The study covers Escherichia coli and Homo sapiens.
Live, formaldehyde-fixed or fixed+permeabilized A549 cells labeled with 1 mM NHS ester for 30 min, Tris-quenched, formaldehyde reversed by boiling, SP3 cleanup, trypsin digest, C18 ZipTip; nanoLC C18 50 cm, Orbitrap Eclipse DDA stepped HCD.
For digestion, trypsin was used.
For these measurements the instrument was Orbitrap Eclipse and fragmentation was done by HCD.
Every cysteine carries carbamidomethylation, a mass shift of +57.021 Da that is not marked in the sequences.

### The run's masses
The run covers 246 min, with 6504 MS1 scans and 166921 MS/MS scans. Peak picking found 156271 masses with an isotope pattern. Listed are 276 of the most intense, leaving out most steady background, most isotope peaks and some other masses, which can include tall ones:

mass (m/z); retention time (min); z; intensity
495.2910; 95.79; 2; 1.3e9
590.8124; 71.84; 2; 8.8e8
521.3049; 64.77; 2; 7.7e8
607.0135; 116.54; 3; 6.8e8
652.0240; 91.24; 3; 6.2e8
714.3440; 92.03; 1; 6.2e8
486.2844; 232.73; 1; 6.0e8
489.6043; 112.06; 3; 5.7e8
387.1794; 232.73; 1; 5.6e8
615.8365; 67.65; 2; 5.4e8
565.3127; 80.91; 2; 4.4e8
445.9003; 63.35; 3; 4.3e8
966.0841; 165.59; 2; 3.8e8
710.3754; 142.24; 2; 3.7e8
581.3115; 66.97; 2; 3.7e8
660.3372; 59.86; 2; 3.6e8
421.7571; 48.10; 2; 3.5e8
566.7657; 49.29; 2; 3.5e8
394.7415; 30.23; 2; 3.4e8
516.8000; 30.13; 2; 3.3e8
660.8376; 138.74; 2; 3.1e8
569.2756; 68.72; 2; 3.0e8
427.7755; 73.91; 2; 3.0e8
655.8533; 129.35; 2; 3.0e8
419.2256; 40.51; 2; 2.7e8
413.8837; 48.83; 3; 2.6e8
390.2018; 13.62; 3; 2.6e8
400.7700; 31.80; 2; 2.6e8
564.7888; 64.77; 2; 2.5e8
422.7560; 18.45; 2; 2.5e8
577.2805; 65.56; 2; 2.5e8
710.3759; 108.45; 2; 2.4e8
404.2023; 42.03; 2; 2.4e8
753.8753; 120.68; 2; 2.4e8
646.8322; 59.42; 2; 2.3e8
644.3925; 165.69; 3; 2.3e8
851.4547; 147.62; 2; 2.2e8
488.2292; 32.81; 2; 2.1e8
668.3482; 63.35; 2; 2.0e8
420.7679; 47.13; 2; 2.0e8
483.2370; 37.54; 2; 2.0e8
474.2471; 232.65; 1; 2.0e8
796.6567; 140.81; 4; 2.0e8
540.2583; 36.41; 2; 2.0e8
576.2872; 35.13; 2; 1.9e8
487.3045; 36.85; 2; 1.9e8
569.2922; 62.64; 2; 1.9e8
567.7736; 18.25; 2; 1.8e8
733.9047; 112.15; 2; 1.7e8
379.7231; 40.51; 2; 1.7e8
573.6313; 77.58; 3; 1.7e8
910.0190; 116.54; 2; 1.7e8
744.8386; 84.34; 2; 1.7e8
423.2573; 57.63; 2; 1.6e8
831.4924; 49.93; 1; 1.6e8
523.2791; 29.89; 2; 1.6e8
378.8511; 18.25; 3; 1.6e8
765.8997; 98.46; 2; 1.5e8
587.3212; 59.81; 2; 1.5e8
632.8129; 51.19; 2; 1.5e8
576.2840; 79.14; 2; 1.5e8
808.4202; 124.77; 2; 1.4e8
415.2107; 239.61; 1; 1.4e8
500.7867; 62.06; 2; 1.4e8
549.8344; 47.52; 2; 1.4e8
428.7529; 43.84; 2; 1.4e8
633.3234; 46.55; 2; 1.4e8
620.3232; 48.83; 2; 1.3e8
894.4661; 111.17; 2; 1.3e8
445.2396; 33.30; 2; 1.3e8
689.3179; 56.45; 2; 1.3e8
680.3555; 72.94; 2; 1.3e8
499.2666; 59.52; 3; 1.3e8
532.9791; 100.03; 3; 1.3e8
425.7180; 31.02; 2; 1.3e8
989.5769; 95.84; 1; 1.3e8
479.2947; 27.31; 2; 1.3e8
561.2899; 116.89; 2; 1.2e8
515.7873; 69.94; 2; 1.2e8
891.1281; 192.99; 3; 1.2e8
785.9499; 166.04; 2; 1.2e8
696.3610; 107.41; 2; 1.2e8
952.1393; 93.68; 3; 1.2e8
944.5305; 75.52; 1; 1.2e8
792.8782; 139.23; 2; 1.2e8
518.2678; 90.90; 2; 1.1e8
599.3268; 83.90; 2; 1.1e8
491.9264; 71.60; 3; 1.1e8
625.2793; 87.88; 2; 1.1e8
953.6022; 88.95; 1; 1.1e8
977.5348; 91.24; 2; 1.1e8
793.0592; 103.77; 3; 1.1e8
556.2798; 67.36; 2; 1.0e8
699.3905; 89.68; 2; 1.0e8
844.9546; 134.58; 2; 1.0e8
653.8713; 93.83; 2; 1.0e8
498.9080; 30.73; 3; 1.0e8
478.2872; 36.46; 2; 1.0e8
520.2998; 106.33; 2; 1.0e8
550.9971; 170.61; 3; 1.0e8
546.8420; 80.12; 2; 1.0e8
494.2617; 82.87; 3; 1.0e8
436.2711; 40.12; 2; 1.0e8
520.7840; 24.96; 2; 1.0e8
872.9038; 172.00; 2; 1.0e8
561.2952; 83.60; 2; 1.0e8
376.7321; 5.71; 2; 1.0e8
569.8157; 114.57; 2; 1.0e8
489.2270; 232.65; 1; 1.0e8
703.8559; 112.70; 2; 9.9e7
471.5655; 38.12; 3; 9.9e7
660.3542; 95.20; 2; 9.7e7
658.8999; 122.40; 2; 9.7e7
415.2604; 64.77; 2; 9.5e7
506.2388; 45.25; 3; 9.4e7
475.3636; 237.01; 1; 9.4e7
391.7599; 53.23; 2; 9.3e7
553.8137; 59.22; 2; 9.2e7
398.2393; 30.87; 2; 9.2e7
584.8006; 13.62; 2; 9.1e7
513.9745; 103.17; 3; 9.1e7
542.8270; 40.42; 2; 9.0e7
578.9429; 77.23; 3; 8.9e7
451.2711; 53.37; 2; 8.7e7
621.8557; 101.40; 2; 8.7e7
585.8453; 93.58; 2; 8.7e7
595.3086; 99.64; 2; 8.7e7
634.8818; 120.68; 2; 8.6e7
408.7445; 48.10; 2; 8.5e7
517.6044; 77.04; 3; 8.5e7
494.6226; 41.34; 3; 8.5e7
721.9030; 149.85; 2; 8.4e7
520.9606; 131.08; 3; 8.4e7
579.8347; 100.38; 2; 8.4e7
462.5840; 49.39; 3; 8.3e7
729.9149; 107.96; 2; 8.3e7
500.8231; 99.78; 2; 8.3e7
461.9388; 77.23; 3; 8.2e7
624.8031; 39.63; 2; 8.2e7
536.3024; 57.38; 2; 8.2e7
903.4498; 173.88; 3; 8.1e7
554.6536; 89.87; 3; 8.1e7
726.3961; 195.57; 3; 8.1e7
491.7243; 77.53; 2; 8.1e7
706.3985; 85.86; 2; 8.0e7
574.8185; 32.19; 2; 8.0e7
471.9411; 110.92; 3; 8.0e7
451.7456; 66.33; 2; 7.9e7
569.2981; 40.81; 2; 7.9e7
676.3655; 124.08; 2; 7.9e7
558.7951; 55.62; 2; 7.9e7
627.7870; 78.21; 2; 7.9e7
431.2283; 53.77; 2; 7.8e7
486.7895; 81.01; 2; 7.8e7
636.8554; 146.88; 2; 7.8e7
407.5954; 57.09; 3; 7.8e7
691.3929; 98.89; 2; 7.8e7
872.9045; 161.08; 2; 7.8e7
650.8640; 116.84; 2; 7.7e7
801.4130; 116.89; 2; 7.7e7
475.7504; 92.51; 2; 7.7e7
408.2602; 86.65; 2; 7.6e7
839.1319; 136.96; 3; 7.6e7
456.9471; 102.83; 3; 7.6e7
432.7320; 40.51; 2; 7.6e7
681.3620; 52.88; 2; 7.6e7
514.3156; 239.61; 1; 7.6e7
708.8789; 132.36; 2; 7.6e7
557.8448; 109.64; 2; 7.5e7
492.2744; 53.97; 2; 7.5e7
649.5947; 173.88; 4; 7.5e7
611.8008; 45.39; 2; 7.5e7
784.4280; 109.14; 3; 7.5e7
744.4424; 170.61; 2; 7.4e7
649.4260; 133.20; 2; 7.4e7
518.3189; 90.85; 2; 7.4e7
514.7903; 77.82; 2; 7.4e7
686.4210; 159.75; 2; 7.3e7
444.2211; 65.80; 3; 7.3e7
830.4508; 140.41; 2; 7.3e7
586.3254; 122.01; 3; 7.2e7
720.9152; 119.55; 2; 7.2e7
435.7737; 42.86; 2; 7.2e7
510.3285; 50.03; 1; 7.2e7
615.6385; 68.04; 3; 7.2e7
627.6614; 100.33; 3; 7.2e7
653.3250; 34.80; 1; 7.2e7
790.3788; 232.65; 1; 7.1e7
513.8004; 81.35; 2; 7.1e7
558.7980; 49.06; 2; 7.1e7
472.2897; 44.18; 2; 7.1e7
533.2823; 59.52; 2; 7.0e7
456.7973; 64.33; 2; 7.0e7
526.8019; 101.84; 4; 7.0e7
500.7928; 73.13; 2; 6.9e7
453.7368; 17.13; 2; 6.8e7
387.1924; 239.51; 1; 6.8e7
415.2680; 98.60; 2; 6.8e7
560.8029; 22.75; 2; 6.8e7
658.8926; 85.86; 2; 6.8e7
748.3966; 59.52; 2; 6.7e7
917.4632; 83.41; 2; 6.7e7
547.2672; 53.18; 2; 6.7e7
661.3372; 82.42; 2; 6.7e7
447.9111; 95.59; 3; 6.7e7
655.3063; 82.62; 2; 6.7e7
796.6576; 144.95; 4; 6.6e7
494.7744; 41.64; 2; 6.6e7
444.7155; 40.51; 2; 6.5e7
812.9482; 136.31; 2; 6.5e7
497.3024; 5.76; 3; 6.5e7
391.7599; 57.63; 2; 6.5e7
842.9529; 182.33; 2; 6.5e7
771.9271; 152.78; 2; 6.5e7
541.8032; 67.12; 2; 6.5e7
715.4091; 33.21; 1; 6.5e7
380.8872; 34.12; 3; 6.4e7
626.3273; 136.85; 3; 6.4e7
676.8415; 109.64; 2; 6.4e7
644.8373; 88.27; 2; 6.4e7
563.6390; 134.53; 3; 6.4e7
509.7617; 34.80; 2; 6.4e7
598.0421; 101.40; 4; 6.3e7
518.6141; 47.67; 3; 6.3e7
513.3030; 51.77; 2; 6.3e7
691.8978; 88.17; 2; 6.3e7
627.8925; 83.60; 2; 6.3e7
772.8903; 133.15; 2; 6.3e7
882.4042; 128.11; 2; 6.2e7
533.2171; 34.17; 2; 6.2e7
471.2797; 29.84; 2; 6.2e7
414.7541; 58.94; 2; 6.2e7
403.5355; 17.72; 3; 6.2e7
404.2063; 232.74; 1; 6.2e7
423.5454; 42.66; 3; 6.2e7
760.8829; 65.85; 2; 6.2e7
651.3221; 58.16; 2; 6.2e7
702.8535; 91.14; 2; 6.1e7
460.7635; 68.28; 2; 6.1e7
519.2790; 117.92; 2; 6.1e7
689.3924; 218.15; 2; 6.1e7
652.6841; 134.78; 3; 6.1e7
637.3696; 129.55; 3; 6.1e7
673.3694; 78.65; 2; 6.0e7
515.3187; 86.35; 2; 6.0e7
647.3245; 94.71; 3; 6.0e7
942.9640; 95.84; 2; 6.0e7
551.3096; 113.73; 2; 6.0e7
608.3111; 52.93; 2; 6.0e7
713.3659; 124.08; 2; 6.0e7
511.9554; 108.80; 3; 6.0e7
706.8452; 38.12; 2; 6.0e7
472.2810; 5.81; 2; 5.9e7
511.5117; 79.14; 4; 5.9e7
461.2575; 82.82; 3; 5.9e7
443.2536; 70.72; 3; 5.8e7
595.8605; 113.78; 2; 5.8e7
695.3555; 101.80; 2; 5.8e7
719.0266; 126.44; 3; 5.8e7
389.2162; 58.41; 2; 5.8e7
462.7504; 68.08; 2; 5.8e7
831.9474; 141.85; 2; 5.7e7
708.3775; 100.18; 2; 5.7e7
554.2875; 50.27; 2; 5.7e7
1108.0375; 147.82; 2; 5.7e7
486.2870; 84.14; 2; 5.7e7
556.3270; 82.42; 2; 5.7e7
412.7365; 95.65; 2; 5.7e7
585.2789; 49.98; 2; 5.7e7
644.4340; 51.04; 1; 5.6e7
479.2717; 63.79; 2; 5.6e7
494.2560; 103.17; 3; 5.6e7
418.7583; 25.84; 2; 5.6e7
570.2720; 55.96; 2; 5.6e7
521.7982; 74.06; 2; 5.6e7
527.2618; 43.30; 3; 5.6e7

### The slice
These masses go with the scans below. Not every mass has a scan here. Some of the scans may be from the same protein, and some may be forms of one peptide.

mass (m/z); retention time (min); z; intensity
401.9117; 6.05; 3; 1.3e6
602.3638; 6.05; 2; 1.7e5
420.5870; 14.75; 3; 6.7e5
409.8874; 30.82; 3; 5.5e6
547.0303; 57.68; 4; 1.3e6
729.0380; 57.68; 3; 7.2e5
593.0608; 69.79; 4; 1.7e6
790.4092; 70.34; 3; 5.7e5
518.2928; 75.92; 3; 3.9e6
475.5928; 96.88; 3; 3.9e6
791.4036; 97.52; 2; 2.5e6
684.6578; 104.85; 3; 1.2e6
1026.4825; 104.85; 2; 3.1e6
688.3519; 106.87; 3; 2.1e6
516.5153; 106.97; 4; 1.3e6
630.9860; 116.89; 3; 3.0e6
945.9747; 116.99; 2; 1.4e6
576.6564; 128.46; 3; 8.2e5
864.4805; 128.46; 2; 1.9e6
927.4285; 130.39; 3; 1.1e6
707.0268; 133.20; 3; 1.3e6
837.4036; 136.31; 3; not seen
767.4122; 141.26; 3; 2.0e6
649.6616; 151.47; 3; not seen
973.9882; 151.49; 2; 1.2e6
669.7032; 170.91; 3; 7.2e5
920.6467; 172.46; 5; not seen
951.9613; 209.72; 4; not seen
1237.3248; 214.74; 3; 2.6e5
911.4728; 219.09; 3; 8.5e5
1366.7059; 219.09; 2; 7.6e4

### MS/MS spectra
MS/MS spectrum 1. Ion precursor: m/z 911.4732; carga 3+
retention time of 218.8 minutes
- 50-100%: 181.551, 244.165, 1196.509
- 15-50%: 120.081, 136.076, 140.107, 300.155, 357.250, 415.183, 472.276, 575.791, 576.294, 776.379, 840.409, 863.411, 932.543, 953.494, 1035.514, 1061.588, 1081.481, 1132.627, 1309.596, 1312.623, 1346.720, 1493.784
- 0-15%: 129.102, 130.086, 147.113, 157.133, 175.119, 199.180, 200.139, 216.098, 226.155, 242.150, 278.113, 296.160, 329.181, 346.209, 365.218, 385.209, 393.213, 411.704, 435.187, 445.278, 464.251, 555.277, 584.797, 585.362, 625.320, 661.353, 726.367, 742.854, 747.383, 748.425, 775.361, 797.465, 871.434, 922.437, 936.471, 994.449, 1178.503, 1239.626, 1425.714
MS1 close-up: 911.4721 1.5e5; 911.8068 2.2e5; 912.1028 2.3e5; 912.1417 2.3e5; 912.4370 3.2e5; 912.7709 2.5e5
Sequence: K[Propionyl]DDPLTNLNTAFDVAEK[Propionyl]YLDIPK
Certainty: highly likely, 85%
Next best: other, less likely, 15%
Fragment ions: 120.08 (F immonium); 129.10 (y1-H2O); 130.09 (y1-NH3); 136.08 (Y immonium); 147.11 (y1); 157.13 (a1); 216.10 (int TN); 226.16 (y2-H2O); 244.17 (y2); 300.16 (b2); 329.18 (int LTN); 357.25 (y3); 385.21 (int AEK[Propionyl]); 411.70 (b7-H2O^2); 415.18 (b3); 435.19 (int TAFD); 472.28 (y4); 575.79 (b10-H2O^2); 576.29 (b10-H2O^2 13C); 584.80 (b10^2); 585.36 (y5); 625.32 (b5); 726.37 (b6); 742.85 (b13-NH3^2); 748.43 (y6); 840.41 (b7); 932.54 (y7); 936.47 (b8-NH3); 953.49 (b8); 1061.59 (y8); 1132.63 (y9); 1239.63 (b11); 1346.72 (y11); 1493.78 (y12)

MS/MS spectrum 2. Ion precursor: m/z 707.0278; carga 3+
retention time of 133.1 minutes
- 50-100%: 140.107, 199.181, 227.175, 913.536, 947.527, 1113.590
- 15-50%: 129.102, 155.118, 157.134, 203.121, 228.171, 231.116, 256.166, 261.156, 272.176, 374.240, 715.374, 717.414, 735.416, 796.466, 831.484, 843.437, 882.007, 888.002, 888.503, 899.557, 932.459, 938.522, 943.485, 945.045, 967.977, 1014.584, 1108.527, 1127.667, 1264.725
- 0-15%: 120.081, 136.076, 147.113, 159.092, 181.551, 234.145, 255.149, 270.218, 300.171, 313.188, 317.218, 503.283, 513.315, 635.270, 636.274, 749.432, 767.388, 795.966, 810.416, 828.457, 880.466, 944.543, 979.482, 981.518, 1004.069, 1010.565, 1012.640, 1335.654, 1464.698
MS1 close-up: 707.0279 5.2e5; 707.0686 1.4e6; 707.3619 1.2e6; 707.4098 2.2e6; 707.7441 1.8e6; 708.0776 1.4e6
Sequence: K[Propionyl]AGTQIENIEEDFRDGLK
Certainty: highly likely, 90%
Fragment ions: 120.08 (F immonium); 129.10 (y1-H2O); 147.11 (y1); 157.13 (a1); 228.17 (a2); 256.17 (b2); 313.19 (b3); 317.22 (y3); 735.42 (y6); 767.39 (b7-NH3); 932.46 (y16^2); 967.98 (y17^2); 979.48 (y8); 1108.53 (y9); 1335.65 (y11); 1464.70 (y12)

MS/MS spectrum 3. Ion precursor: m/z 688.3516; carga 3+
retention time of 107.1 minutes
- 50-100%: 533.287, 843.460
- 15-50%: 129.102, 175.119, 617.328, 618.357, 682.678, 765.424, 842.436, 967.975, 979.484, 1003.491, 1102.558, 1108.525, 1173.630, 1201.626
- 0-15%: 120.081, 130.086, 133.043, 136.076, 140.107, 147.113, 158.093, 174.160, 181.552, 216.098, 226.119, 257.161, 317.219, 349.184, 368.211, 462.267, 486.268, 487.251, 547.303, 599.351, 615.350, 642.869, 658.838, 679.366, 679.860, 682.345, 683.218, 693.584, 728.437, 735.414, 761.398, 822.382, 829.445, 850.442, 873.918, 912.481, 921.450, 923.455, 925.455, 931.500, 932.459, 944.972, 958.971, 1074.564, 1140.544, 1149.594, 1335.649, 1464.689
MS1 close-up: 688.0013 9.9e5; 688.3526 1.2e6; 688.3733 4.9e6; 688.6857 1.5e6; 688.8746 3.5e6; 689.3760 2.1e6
Against scan 2, this peptide measures about 56.03 Da lighter. The peaks in common include scan 2's y3, y6, y8, y9, y11, y12, y16^2 and y17^2. Shifted by that mass: scan 2's b3 to 257.16.
Sequence: KAGTQIENIEEDFRDGLK
Certainty: almost certain, 99%
Fragment ions: 120.08 (b3-H2O^2); 129.10 (y1-H2O); 130.09 (y1-NH3); 147.11 (y1); 257.16 (b3); 317.22 (y3); 368.21 (y6^2); 486.27 (b5); 599.35 (b6); 682.35 (parent-H2O^3); 682.68 (parent-NH3^3); 735.41 (y6); 842.44 (b8); 850.44 (y7); 873.92 (b15^2); 923.46 (y16-H2O^2); 932.46 (y16^2); 958.97 (b17^2); 967.98 (y17^2); 979.48 (y8); 1108.53 (y9); 1335.65 (y11); 1464.69 (y12)

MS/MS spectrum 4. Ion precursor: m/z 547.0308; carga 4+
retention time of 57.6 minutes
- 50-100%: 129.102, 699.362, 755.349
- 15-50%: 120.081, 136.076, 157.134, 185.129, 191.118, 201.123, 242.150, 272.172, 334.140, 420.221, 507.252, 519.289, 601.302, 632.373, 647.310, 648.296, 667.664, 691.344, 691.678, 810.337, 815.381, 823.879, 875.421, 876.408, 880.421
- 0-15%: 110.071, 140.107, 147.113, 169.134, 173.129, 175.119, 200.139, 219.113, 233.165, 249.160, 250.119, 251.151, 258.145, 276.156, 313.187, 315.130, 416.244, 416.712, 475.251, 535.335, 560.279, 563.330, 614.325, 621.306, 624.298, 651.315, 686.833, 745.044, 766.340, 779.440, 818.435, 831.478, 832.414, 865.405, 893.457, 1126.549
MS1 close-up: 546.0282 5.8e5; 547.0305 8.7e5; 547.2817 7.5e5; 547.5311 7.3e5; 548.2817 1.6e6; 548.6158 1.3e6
Sequence: LALQLHPDRNPDDPQAQEK
Certainty: almost certain, 98%
Fragment ions: 110.07 (H immonium); 129.10 (y1-H2O); 147.11 (y1); 157.13 (a2); 185.13 (b2); 258.15 (y2-H2O); 276.16 (y2); 313.19 (int ALQ); 475.25 (y4); 667.66 (y17^3); 691.34 (y18^3); 691.68 (y18^3 13C); 755.35 (y13^2); 823.88 (y14^2); 880.42 (y15^2)
Probably co-isolated: ADQFLVGTSR (2+, m/z 547.29): 175.12 (y1); 315.13 (b3); 420.22 (y4); 519.29 (y5); 632.37 (y6); 779.44 (y7)

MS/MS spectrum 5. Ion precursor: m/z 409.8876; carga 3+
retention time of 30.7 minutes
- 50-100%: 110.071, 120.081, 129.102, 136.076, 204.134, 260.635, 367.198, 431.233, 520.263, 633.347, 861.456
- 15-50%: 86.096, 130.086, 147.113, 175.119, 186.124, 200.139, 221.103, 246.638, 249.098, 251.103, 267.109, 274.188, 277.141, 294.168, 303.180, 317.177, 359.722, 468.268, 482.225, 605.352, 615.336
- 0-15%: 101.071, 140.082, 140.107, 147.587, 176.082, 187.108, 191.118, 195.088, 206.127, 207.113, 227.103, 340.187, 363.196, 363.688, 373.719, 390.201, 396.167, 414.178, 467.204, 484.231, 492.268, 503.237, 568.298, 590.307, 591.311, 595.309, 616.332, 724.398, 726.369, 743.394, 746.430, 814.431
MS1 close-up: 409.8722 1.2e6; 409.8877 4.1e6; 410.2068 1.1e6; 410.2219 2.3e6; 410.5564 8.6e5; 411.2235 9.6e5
Sequence: HRPELIDYGK
Certainty: almost certain, 99%
Fragment ions: 86.10 (L/I immonium); 110.07 (H immonium); 129.10 (y1-H2O); 130.09 (y1-NH3); 136.08 (Y immonium); 147.11 (y1); 147.59 (b2^2); 186.12 (y2-H2O); 187.11 (y2-NH3); 204.13 (y2); 227.10 (int PE); 260.64 (b4^2); 277.14 (b2-NH3); 294.17 (b2); 317.18 (b5^2); 340.19 (int PEL); 367.20 (y3); 373.72 (b6^2); 431.23 (b7^2); 482.23 (y4); 492.27 (a4); 503.24 (b4-NH3); 520.26 (b4); 568.30 (int PELID); 595.31 (y5); 605.35 (a5); 615.34 (b5-H2O); 633.35 (b5); 746.43 (b6); 861.46 (b7)
Probably co-isolated: EHFAQFGHVR (3+, m/z 409.87): 175.12 (y1); 267.11 (b2); 274.19 (y2); 414.18 (b3); 468.27 (y4); 743.39 (y6); 814.43 (y7)

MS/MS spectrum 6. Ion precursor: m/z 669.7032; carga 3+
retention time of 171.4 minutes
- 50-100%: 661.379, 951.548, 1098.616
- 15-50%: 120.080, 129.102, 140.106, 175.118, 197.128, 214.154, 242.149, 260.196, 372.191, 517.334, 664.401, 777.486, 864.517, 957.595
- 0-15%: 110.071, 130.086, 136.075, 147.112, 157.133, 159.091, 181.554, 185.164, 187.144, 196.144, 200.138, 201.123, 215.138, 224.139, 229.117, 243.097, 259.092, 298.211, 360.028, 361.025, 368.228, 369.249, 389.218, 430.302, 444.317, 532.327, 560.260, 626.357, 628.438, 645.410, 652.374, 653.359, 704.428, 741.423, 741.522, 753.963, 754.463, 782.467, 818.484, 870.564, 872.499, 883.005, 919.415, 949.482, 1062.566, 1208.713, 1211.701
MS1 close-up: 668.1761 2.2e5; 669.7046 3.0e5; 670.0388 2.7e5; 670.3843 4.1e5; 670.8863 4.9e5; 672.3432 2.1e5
Sequence: QKDYETATLSEIK[Propionyl]ALLK
Certainty: highly likely, 90%
Fragment ions: 120.08 (b2-H2O^2); 129.10 (y1-H2O); 130.09 (y1-NH3); 136.08 (Y immonium); 147.11 (y1); 187.14 (y3^2); 260.20 (y2); 298.21 (int ALL); 369.25 (int IK[Propionyl]A); 372.19 (b3); 444.32 (y4); 628.44 (y5); 741.52 (y6); 870.56 (y7); 919.42 (b8-H2O); 957.60 (y8)

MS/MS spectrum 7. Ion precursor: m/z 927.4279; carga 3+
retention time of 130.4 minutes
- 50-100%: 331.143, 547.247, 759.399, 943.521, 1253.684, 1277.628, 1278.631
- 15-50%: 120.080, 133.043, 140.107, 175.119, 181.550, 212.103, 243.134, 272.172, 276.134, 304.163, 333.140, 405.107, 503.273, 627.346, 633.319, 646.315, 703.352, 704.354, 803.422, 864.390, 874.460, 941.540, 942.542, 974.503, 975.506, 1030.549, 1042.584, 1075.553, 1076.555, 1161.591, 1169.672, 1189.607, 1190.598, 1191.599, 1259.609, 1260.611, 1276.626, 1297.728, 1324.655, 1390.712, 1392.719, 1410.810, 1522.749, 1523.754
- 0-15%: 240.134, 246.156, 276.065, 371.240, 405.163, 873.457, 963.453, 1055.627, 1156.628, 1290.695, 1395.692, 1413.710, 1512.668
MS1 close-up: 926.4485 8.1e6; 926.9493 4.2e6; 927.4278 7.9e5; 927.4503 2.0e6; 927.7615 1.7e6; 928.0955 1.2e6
Sequence: FQMTQEVVCDECPNVK[Propionyl]LVNEER
Certainty: highly likely, 90%
Fragment ions: 120.08 (F immonium); 133.04 (C(cam) immonium); 175.12 (y1); 276.13 (b2); 304.16 (y2); 405.11 (int CDE); 547.25 (y4); 627.35 (y10^2); 646.32 (y5); 759.40 (y6); 864.39 (b7); 943.52 (y7); 963.45 (b8); 1042.58 (y8); 1156.63 (y9); 1253.68 (y10); 1395.69 (y11-H2O); 1413.71 (y11)

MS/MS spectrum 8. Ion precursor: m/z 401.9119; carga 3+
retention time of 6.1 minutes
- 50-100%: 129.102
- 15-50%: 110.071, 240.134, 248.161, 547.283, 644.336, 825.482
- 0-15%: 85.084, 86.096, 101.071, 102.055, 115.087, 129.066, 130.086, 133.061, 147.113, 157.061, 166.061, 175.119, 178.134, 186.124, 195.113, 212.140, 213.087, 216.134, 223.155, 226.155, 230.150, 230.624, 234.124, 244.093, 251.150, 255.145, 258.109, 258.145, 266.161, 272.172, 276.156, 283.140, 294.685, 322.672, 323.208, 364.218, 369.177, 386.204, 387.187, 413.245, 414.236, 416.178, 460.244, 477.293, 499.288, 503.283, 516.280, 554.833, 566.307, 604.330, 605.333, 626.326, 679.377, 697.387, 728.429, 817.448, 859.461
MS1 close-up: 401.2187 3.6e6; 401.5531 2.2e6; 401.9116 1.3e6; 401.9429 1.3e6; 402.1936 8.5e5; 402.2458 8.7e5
Sequence: LHKPPKVQEK
Certainty: almost certain, 99%
Fragment ions: 86.10 (L/I immonium); 101.07 (Q immonium); 102.06 (E immonium); 110.07 (H immonium); 129.10 (y1-H2O); 130.09 (y1-NH3); 147.11 (y1); 223.16 (a2); 251.15 (b2); 258.15 (y2-H2O); 276.16 (y2); 323.21 (int KPP); 364.22 (y9^3); 386.20 (y3-H2O); 387.19 (y3-NH3); 413.25 (y7^2); 477.29 (y8^2); 503.28 (y4); 679.38 (int PPKVQE); 728.43 (y6); 825.48 (y7)

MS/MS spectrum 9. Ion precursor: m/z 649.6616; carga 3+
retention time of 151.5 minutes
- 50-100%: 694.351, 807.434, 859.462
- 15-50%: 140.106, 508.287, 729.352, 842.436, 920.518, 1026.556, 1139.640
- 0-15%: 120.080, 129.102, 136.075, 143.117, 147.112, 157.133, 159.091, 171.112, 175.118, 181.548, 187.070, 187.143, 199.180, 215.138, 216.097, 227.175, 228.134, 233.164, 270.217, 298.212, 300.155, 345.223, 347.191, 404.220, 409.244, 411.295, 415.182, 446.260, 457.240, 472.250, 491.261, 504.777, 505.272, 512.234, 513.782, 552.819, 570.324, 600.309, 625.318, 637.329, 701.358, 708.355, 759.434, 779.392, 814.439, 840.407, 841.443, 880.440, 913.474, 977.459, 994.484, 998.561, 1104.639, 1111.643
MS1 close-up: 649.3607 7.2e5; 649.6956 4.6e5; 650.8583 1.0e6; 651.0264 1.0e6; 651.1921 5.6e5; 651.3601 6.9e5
Sequence: K[Propionyl]DDPLTNLNTAFDVAEK
Certainty: about even, 40%
Next best: other, about even, 60%
Fragment ions: 120.08 (F immonium); 129.10 (y1-H2O); 147.11 (y1); 157.13 (a1); 300.16 (b2); 347.19 (y3); 415.18 (b3); 446.26 (y4); 512.23 (b4); 625.32 (b5); 708.36 (y6); 779.39 (y7); 840.41 (b7); 880.44 (y8); 977.46 (y9-NH3); 994.48 (y9)

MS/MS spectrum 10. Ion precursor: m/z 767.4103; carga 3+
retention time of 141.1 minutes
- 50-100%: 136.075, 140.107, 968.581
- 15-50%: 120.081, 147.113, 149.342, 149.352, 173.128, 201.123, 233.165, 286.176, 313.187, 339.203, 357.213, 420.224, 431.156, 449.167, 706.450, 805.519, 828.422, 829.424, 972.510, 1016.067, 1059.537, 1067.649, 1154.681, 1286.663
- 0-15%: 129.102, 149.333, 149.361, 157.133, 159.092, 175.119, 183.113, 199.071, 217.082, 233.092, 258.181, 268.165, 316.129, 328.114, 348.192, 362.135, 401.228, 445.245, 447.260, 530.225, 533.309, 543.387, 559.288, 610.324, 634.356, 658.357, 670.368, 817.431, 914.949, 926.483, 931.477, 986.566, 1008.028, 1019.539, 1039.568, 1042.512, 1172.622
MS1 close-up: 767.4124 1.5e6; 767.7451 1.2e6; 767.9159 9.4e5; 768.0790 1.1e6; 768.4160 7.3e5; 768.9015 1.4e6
Sequence: K[Propionyl]TAPYK[Propionyl]NVNIQNFHISWK
Certainty: highly likely, 85%
Next best: other, less likely, 15%
Fragment ions: 120.08 (F immonium); 129.10 (y1-H2O); 136.08 (Y immonium); 147.11 (y1); 157.13 (a1); 159.09 (W immonium); 258.18 (a2); 268.17 (b2-H2O); 286.18 (b2); 339.20 (b3-H2O); 357.21 (b3); 401.23 (b6^2); 420.22 (y3); 445.25 (int PYK[Propionyl]); 533.31 (y4); 559.29 (int PYK[Propionyl]N); 658.36 (int PYK[Propionyl]NV); 670.37 (y5); 817.43 (y6); 931.48 (y7); 972.51 (y15^2); 1008.03 (y16^2); 1042.51 (y8-NH3); 1059.54 (y8); 1172.62 (y9); 1286.66 (y10)

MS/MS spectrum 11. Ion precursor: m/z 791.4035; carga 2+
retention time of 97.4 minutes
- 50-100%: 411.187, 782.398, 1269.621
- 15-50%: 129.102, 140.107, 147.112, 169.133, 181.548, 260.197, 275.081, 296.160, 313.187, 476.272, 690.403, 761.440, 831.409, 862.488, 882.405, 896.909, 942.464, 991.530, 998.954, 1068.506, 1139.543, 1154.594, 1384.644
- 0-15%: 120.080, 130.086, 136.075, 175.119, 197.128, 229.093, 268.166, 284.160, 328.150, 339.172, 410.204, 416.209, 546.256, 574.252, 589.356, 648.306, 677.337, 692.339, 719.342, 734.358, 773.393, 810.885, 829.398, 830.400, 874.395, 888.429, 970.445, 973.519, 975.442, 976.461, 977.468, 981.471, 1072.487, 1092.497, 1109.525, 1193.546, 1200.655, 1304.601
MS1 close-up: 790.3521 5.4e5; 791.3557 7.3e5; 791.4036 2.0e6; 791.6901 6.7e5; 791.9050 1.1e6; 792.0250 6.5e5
Sequence: QK[Propionyl]DYETATLSEIK
Certainty: highly likely, 90%
Fragment ions: 129.10 (y1-H2O); 130.09 (y1-NH3); 136.08 (Y immonium); 147.11 (y1); 260.20 (y2); 296.16 (b2-NH3); 313.19 (b2); 410.20 (b3-H2O); 411.19 (b6^2); 476.27 (y4); 574.25 (b4-NH3); 589.36 (y5); 690.40 (y6); 761.44 (y7); 782.40 (parent-H2O^2); 862.49 (y8); 874.40 (b7-H2O); 973.52 (y9-H2O); 975.44 (b8-H2O); 991.53 (y9); 1154.59 (y10); 1269.62 (y11); 1304.60 (b11-H2O)

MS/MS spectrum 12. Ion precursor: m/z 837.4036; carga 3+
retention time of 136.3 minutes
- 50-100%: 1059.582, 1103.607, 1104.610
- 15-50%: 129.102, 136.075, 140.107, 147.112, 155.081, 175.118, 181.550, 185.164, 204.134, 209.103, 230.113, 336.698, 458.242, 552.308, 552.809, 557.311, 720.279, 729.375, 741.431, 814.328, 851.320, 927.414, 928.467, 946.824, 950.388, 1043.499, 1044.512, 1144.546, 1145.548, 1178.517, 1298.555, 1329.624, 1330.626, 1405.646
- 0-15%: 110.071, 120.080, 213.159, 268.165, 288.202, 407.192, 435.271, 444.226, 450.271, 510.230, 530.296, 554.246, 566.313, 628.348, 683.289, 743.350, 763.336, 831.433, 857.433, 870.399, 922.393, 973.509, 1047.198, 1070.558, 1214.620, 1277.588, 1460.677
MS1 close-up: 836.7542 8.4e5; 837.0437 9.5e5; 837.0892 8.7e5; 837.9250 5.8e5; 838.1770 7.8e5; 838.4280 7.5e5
Sequence: ICK[Propionyl]VLAVNQENEQLMEDYEK picked at isotope +1
Certainty: about even, 40%
Next best: other, about even, 60%
Fragment ions: 129.10 (y1-H2O); 136.08 (Y immonium); 147.11 (y1); 458.24 (b3); 554.25 (y4); 557.31 (b4); 683.29 (y5); 741.43 (b6); 814.33 (y6); 927.41 (y7); 1298.56 (y10)

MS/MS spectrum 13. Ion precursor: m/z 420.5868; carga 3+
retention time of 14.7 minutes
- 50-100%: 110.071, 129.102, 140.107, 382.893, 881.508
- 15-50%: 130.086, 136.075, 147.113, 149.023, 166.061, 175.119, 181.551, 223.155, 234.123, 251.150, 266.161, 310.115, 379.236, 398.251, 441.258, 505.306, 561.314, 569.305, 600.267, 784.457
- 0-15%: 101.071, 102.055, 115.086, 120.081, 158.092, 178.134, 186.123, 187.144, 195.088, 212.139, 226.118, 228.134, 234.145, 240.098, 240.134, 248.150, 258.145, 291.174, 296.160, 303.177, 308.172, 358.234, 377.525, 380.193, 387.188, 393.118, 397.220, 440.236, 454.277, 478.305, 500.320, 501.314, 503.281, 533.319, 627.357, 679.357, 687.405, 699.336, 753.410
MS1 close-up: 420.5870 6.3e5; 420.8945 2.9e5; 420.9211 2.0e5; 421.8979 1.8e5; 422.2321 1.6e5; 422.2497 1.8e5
Against scan 8, the neutral mass is about 56.02 Da heavier. Recurring here: that scan's b2, y1 and y4. Moved by the same mass, divided by the ion's charge: scan 8's y6 to 784.46, y7 to 881.51, y7^2 to 441.26, y8^2 to 505.31, y9^3 to 382.89.
Sequence: LHKPPK[Propionyl]VQEK
Certainty: highly likely, 90%
Fragment ions: 101.07 (Q immonium); 102.06 (E immonium); 110.07 (H immonium); 129.10 (y1-H2O); 130.09 (y1-NH3); 147.11 (y1); 223.16 (a2); 251.15 (b2); 258.15 (y2-H2O); 379.24 (b6^2); 382.89 (y9^3); 387.19 (y3-NH3); 441.26 (y7^2); 478.31 (int PPK[Propionyl]V); 503.28 (y4); 505.31 (y8^2); 687.41 (y5); 784.46 (y6); 881.51 (y7)

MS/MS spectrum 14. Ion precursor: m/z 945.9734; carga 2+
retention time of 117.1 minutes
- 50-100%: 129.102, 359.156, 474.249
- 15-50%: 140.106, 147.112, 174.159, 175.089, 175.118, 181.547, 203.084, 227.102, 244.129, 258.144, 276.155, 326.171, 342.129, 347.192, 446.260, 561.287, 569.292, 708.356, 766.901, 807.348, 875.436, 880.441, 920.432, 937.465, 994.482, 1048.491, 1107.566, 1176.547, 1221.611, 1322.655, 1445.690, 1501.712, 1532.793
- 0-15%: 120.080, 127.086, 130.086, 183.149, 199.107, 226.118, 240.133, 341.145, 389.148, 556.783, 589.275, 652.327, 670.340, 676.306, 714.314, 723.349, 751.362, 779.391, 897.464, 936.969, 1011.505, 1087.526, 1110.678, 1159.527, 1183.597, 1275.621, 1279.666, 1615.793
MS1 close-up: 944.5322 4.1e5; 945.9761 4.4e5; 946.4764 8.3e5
Sequence: KDDPLTNLNTAFDVAEK
Certainty: almost certain, 99%
Fragment ions: 120.08 (F immonium); 129.10 (y1-H2O); 130.09 (y1-NH3); 147.11 (y1); 226.12 (b2-H2O); 227.10 (b2-NH3); 244.13 (b2); 258.14 (y2-H2O); 276.16 (y2); 326.17 (int DPL); 341.15 (b3-H2O); 342.13 (b3-NH3); 347.19 (y3); 359.16 (b3); 446.26 (y4); 556.78 (b10^2); 561.29 (y5); 569.29 (b5); 652.33 (b6-H2O); 670.34 (b6); 708.36 (y6); 723.35 (b13^2); 766.90 (y14^2); 779.39 (y7); 880.44 (y8); 897.46 (b8); 936.97 (parent-H2O^2); 937.47 (parent-NH3^2); 994.48 (y9); 1011.51 (b9); 1107.57 (y10); 1183.60 (b11); 1221.61 (y11); 1322.66 (y12); 1445.69 (b13); 1532.79 (y14); 1615.79 (b15)
Probably co-isolated: AMADPEVQQIMSDPAMR (2+, m/z 945.43): 175.12 (y1); 203.08 (b2); 389.15 (b4); 474.25 (y4); 589.28 (y5); 676.31 (y6); 714.31 (b7); 807.35 (y7); 920.43 (y8); 1048.49 (y9); 1176.55 (y10); 1275.62 (y11); 1501.71 (y13)

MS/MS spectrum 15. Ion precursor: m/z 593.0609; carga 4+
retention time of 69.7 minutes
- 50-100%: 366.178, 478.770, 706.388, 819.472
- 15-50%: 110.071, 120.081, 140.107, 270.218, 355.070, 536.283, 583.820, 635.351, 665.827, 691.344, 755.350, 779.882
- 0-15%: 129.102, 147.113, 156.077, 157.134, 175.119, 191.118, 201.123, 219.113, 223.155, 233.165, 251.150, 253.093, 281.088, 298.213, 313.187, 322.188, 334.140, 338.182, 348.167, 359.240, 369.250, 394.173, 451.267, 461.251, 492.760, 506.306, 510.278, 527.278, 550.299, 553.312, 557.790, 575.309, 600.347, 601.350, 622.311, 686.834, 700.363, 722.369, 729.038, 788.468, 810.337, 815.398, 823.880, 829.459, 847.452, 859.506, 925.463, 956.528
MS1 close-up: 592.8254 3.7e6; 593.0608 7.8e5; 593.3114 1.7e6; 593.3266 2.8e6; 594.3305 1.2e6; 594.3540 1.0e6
Sequence: K[Propionyl]LALQLHPDRNPDDPQAQEK
Certainty: about even, 40%
Next best: other, about even, 60%
Fragment ions: 110.07 (H immonium); 129.10 (y1-H2O); 147.11 (y1); 157.13 (a1); 270.22 (a2); 298.21 (b2); 369.25 (b3); 691.34 (y18^3); 700.36 (y6); 729.04 (y19^3); 755.35 (y13^2); 823.88 (y14^2)

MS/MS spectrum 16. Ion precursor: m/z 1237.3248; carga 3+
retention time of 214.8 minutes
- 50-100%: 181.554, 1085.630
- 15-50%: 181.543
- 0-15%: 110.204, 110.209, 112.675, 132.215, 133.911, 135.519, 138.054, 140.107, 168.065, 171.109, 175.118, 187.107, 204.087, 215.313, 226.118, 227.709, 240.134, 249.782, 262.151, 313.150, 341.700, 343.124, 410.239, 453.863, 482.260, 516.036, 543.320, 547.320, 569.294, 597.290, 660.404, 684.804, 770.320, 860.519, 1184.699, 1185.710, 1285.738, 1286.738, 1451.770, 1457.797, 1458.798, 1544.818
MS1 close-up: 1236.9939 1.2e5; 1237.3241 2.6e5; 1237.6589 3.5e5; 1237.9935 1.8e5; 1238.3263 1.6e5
Sequence: EATTLAN[Deamidated]GVLASLNLPAAIEDVSGDTVPQSILTK[Propionyl]SR picked at isotope +1
Certainty: less likely, 30%
Next best: EATTLANGVLASLN[Deamidated]LPAAIEDVSGDTVPQSILTK[Propionyl]SR picked at isotope +1, less likely, 5%; other, more likely than not, 65%
Fragment ions, taking the likeliest candidate: 175.12 (y1); 187.11 (int VS); 226.12 (int PQ); 240.13 (int PAA); 262.15 (y2); 313.15 (int PQS); 482.26 (int PAAIE); 543.32 (y9^2); 547.32 (y4); 569.29 (b6-H2O); 597.29 (int PAAIED); 660.40 (y5); 860.52 (y7); 1085.63 (y9); 1184.70 (y10); 1185.71 (y10 13C); 1285.74 (y11); 1286.74 (y11 13C); 1451.77 (b15-H2O); 1457.80 (y13); 1458.80 (y13 13C); 1544.82 (y14)

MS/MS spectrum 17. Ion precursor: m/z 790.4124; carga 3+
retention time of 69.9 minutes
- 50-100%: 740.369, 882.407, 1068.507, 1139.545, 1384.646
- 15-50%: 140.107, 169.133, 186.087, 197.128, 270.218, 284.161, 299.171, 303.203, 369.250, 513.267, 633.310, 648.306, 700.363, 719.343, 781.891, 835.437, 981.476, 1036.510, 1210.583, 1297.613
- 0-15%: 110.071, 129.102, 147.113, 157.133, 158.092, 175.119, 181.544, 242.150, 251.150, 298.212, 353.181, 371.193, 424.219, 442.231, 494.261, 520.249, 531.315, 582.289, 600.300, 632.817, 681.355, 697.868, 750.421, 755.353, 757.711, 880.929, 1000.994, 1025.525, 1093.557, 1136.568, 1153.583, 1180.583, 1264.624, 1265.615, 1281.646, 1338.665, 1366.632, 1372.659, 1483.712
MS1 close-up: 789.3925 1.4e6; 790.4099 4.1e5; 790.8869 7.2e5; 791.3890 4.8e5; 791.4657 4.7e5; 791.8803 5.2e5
Sequence: K[Propionyl]LALQLHPDRNPDDPQAQEK
Certainty: about even, 40%
Next best: other, about even, 60%
Fragment ions: 110.07 (H immonium); 129.10 (y1-H2O); 147.11 (y1); 157.13 (a1); 270.22 (a2); 298.21 (b2); 369.25 (b3); 700.36 (y6); 755.35 (y13^2); 835.44 (b14^2); 1000.99 (y17^2); 1036.51 (y18^2); 1297.61 (y11)

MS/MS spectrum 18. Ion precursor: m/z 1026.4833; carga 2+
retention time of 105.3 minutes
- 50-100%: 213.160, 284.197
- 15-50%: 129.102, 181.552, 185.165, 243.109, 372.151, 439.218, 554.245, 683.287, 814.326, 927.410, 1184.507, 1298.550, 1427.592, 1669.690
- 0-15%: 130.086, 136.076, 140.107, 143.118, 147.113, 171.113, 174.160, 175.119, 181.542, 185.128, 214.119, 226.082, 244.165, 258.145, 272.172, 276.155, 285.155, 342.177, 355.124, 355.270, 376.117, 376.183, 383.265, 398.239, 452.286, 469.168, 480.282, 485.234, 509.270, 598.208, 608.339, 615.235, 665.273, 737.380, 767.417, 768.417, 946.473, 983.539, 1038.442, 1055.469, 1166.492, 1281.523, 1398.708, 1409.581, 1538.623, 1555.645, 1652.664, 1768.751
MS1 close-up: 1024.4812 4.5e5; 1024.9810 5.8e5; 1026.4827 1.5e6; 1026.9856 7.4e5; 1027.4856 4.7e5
Sequence: VLAVNQENEQLMEDYEK
Certainty: almost certain, 99%
Fragment ions: 129.10 (y1-H2O); 130.09 (y1-NH3); 136.08 (Y immonium); 143.12 (int AV-CO); 147.11 (y1); 171.11 (int AV); 185.13 (int LA); 185.17 (a2); 213.16 (b2); 214.12 (int VN); 243.11 (int NQ); 258.15 (y2-H2O); 276.16 (y2); 284.20 (b3); 285.16 (int AVN); 342.18 (int VNQ); 355.27 (a4); 372.15 (int NQE); 376.12 (int MED); 383.27 (b4); 398.24 (int LAVN); 439.22 (y3); 480.28 (b5-NH3); 485.23 (int NEQL); 554.25 (y4); 608.34 (b6-NH3); 665.27 (y5-H2O); 683.29 (y5); 737.38 (b7-NH3); 814.33 (y6); 927.41 (y7); 1038.44 (y8-NH3); 1055.47 (y8); 1166.49 (y9-H2O); 1184.51 (y9); 1281.52 (y10-NH3); 1298.55 (y10); 1409.58 (y11-H2O); 1427.59 (y11); 1538.62 (y12-NH3); 1555.65 (y12); 1652.66 (y13-NH3); 1669.69 (y13); 1768.75 (y14)

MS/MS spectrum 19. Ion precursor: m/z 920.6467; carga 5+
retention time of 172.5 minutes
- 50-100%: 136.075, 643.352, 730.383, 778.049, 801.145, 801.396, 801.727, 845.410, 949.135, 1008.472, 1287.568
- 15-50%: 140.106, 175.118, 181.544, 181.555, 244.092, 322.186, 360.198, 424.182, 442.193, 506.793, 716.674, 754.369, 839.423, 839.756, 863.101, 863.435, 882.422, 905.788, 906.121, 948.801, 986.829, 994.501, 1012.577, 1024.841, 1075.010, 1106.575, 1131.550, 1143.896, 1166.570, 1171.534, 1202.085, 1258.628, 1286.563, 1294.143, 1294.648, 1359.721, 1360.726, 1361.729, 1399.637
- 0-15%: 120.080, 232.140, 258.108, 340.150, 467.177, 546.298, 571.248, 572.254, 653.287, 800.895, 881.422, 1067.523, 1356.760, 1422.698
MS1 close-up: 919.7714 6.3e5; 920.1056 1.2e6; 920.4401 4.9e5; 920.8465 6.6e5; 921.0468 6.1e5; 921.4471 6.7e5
Sequence: [Propionyl]-KHEAFESDLAAHQDRVEQIAAIAQELNELDYYDSPSVNAR
Certainty: less likely, 25%
Next best: K[Propionyl]HEAFESDLAAHQDRVEQIAAIAQELNELDYYDSPSVNAR, less likely, 10%; other, more likely than not, 65%
Fragment ions, taking the likeliest candidate: 120.08 (F immonium); 136.08 (Y immonium); 175.12 (y1); 244.09 (int QD); 258.11 (int EQ); 322.19 (b2); 360.20 (y3); 546.30 (y5); 643.35 (y6); 716.67 (b18^3); 730.38 (y7); 754.37 (b19^3); 778.05 (b20^3); 801.73 (b21^3); 839.42 (b22^3); 839.76 (b22^3 13C); 845.41 (y8); 863.10 (b23^3); 863.44 (b23^3 13C); 905.79 (b24^3); 906.12 (b24^3 13C); 948.80 (b25^3); 949.14 (b25^3 13C); 1008.47 (y9); 1067.52 (b28^3); 1166.57 (b20^2); 1171.53 (y10); 1202.09 (b21^2); 1258.63 (b22^2); 1286.56 (y11); 1287.57 (y11 13C); 1294.14 (b23^2); 1294.65 (b23^2 13C); 1399.64 (y12); 1422.70 (b25^2)

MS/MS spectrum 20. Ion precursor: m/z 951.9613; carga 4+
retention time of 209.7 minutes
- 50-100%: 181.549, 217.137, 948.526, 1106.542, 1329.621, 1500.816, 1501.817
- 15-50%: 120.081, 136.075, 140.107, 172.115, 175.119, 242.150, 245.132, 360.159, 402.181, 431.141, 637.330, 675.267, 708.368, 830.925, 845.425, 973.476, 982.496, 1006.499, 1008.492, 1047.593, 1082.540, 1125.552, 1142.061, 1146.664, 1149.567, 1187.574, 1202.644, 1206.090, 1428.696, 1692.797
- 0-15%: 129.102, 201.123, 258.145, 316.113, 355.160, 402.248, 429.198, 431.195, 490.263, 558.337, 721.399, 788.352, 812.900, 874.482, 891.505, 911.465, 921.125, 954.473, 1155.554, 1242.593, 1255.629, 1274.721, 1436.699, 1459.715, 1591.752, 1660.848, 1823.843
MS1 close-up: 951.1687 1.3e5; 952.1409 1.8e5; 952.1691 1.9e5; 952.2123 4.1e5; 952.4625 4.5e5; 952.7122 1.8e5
Sequence: MLDAEDIVGTARPDEK[Propionyl]AIMTYVSSFYHAFSGAQK
Certainty: highly likely, 85%
Next best: other, less likely, 15%
Fragment ions: 120.08 (F immonium); 129.10 (y1-H2O); 136.08 (Y immonium); 217.14 (a2); 245.13 (b2); 258.15 (y2-NH3); 316.11 (int DAE); 360.16 (b3); 429.20 (int DEK[Propionyl]); 431.14 (int DAED); 431.20 (b4); 490.26 (y5); 637.33 (y6); 675.27 (b6); 708.37 (y7); 788.35 (b7); 845.43 (y8); 954.47 (y25^3); 973.48 (y26^3); 982.50 (b18-H2O^2); 1006.50 (y27^3); 1008.49 (y9); 1082.54 (y29^3); 1125.55 (y30^3); 1155.55 (y10); 1187.57 (y32^3); 1242.59 (y11); 1329.62 (y12); 1428.70 (y13); 1459.72 (y26^2); 1591.75 (y14); 1692.80 (y15); 1823.84 (y16)

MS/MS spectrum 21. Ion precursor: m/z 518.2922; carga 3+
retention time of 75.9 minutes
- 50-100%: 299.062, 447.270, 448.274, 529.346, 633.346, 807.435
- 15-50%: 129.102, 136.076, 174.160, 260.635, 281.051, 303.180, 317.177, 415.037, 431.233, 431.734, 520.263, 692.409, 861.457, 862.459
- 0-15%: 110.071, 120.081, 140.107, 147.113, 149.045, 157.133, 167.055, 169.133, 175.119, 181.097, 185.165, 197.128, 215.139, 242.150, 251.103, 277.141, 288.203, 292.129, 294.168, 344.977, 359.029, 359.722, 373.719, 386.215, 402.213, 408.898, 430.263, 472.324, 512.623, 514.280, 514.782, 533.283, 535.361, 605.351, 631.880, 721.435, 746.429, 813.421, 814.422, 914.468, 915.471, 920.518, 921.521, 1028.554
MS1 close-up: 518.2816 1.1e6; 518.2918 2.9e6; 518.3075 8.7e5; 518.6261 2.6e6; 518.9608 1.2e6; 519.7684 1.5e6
Relative to scan 5, this peptide measures about 325.21 Da heavier. The peaks in common include scan 5's b4, b4^2, b5, b5^2, b6, b6^2, b7 and b7^2. Shifted by that mass: scan 5's y1 to 472.32 (y3 here), y2 to 529.35 (y4 here), y3 to 692.41 (y5 here), y4 to 807.44 (y6 here), y5 to 920.52 (y7 here).
Sequence: HRPELIDYGK[Propionyl]LR
Certainty: highly likely, 90%
Fragment ions: 110.07 (H immonium); 136.08 (Y immonium); 175.12 (y1); 242.15 (int GK[Propionyl]); 260.64 (b4^2); 277.14 (b2-NH3); 288.20 (y2); 294.17 (b2); 317.18 (b5^2); 373.72 (b6^2); 431.23 (b7^2); 472.32 (y3); 520.26 (b4); 529.35 (y4); 605.35 (a5); 633.35 (b5); 692.41 (y5); 746.43 (b6); 807.44 (y6); 861.46 (b7); 920.52 (y7)

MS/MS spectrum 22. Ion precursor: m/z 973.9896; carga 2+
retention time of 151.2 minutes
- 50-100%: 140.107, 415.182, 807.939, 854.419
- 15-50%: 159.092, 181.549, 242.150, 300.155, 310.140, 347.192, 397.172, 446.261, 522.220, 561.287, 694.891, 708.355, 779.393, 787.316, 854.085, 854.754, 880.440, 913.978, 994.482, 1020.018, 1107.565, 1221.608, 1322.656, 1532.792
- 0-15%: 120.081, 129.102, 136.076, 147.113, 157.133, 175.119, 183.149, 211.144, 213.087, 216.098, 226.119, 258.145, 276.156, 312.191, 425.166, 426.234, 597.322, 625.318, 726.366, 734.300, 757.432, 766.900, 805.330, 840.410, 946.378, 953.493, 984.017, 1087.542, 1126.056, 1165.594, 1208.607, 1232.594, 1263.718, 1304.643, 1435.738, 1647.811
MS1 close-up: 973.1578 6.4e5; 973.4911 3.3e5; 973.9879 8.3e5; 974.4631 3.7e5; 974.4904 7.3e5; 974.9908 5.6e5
Compared with scan 14, this peptide measures about 56.03 Da heavier. The peaks in common include scan 14's y7, y8, y9, y10, y11, y12, y14 and y14^2. Shifted by that mass: scan 14's b2 to 300.16, b3 to 415.18, b5 to 625.32, b6 to 726.37, b8 to 953.49.
Sequence: K[Propionyl]DDPLTNLNTAFDVAEK
Certainty: more likely than not, 80%
Next best: [Propionyl]-KDDPLTNLNTAFDVAEK, less likely, 10%
Fragment ions, taking the likeliest candidate: 120.08 (F immonium); 129.10 (y1-H2O); 147.11 (y1); 157.13 (a1); 183.15 (int PL-CO); 211.14 (int PL); 213.09 (int DP); 216.10 (int TN); 258.15 (y2-H2O); 276.16 (y2); 300.16 (b2); 312.19 (int PLT); 347.19 (y3); 397.17 (b3-H2O); 415.18 (b3); 426.23 (int PLTN); 446.26 (y4); 561.29 (y5); 597.32 (a5); 625.32 (b5); 708.36 (y6); 726.37 (b6); 766.90 (y14^2); 779.39 (y7); 840.41 (b7); 880.44 (y8); 953.49 (b8); 994.48 (y9); 1107.57 (y10); 1221.61 (y11); 1304.64 (y12-H2O); 1322.66 (y12); 1435.74 (y13); 1532.79 (y14); 1647.81 (y15)

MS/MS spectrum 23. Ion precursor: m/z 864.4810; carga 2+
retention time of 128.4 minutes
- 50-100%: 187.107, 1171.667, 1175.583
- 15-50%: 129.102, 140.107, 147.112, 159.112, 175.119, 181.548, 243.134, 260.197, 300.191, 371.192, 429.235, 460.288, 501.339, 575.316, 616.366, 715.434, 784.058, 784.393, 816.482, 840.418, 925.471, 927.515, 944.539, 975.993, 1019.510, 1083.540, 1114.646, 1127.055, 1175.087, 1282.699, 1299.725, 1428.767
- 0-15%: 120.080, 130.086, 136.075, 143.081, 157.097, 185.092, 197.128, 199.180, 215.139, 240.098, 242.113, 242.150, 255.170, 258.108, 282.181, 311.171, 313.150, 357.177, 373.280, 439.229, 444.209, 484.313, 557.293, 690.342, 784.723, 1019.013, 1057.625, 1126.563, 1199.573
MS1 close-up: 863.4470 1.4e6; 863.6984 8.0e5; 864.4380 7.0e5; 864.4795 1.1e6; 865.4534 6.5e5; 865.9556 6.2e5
Sequence: SVIEQGGIQTVDQLIK
Certainty: almost certain, 99%
Fragment ions: 129.10 (y1-H2O); 130.09 (y1-NH3); 147.11 (y1); 159.11 (a2); 187.11 (b2); 215.14 (int IE-CO); 240.10 (int EQ-H2O); 242.15 (int IQ); 243.13 (int IE); 258.11 (int EQ); 260.20 (y2); 282.18 (b3-H2O); 300.19 (b3); 357.18 (int DQL); 371.19 (int IEQ); 373.28 (y3); 429.24 (b4); 444.21 (int QTVD); 484.31 (y4-NH3); 501.34 (y4); 557.29 (b5); 616.37 (y5); 715.43 (y6); 816.48 (y7); 927.52 (y8-NH3); 944.54 (y8); 1057.63 (y9); 1114.65 (y10); 1171.67 (y11); 1282.70 (y12-NH3); 1299.73 (y12); 1428.77 (y13)

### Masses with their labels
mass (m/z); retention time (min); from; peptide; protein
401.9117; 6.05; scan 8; LHKPPKVQEK; ACTN1
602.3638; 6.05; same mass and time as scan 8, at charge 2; LHKPPKVQEK; ACTN1
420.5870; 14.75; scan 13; LHKPPK[Propionyl]VQEK; ACTN1
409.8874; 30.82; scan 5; HRPELIDYGK; ACTN1
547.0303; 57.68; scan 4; LALQLHPDRNPDDPQAQEK; DNAJB11
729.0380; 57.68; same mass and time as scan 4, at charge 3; LALQLHPDRNPDDPQAQEK; DNAJB11
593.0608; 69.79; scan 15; K[Propionyl]LALQLHPDRNPDDPQAQEK (only a guess); DNAJB11, if the peptide is right
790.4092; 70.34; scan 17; K[Propionyl]LALQLHPDRNPDDPQAQEK (only a guess); DNAJB11, if the peptide is right
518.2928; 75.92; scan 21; HRPELIDYGK[Propionyl]LR; ACTN1
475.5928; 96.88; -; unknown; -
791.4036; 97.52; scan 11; QK[Propionyl]DYETATLSEIK; ACTN1
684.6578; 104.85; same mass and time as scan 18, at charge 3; VLAVNQENEQLMEDYEK; ACTN1
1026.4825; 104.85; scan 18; VLAVNQENEQLMEDYEK; ACTN1
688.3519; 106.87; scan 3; KAGTQIENIEEDFRDGLK; ACTN1
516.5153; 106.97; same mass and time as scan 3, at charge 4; KAGTQIENIEEDFRDGLK; ACTN1
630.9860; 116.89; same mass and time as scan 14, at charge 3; KDDPLTNLNTAFDVAEK; ACTN1
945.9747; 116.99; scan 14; KDDPLTNLNTAFDVAEK; ACTN1
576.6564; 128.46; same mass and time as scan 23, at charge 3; SVIEQGGIQTVDQLIK; PDCD6IP
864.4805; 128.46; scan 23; SVIEQGGIQTVDQLIK; PDCD6IP
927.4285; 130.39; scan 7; FQMTQEVVCDECPNVK[Propionyl]LVNEER; DNAJB11
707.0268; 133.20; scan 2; K[Propionyl]AGTQIENIEEDFRDGLK; ACTN1
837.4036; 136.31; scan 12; ICK[Propionyl]VLAVNQENEQLMEDYEK picked at isotope +1 (only a guess); ACTN1, if the peptide is right
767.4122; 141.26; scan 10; K[Propionyl]TAPYK[Propionyl]NVNIQNFHISWK; ACTN1
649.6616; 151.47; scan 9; K[Propionyl]DDPLTNLNTAFDVAEK (only a guess); ACTN1, if the peptide is right
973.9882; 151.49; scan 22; K[Propionyl]DDPLTNLNTAFDVAEK (site uncertain); ACTN1
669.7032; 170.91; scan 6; QKDYETATLSEIK[Propionyl]ALLK; ACTN1
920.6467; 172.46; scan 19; [Propionyl]-KHEAFESDLAAHQDRVEQIAAIAQELNELDYYDSPSVNAR (only a guess); ACTN1, if the peptide is right
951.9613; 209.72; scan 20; MLDAEDIVGTARPDEK[Propionyl]AIMTYVSSFYHAFSGAQK; ACTN1
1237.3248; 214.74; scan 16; EATTLAN[Deamidated]GVLASLNLPAAIEDVSGDTVPQSILTK[Propionyl]SR picked at isotope +1 (only a guess); PDCD6IP, if the peptide is right
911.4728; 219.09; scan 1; K[Propionyl]DDPLTNLNTAFDVAEK[Propionyl]YLDIPK; ACTN1
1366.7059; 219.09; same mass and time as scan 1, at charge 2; K[Propionyl]DDPLTNLNTAFDVAEK[Propionyl]YLDIPK; ACTN1

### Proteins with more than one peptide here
- Scans 1, 2, 3, 5, 6, 8, 10, 11, 13, 14, 18, 20, 21 and 22: 11 peptides of Alpha-actinin-1 (ACTN1, P12814). These scans cover residues 47-64, 157-174, 186-254, 265-281, 322-331 and 419-435 of its 892 residues. Scans 9, 12 and 19 may belong here too.
- Scans 4 and 7: 2 peptides of DnaJ homolog subfamily B member 11 (DNAJB11, Q9UBS4). These scans cover residues 48-66 and 185-206 of its 358 residues. Scans 15 and 17 may belong here too.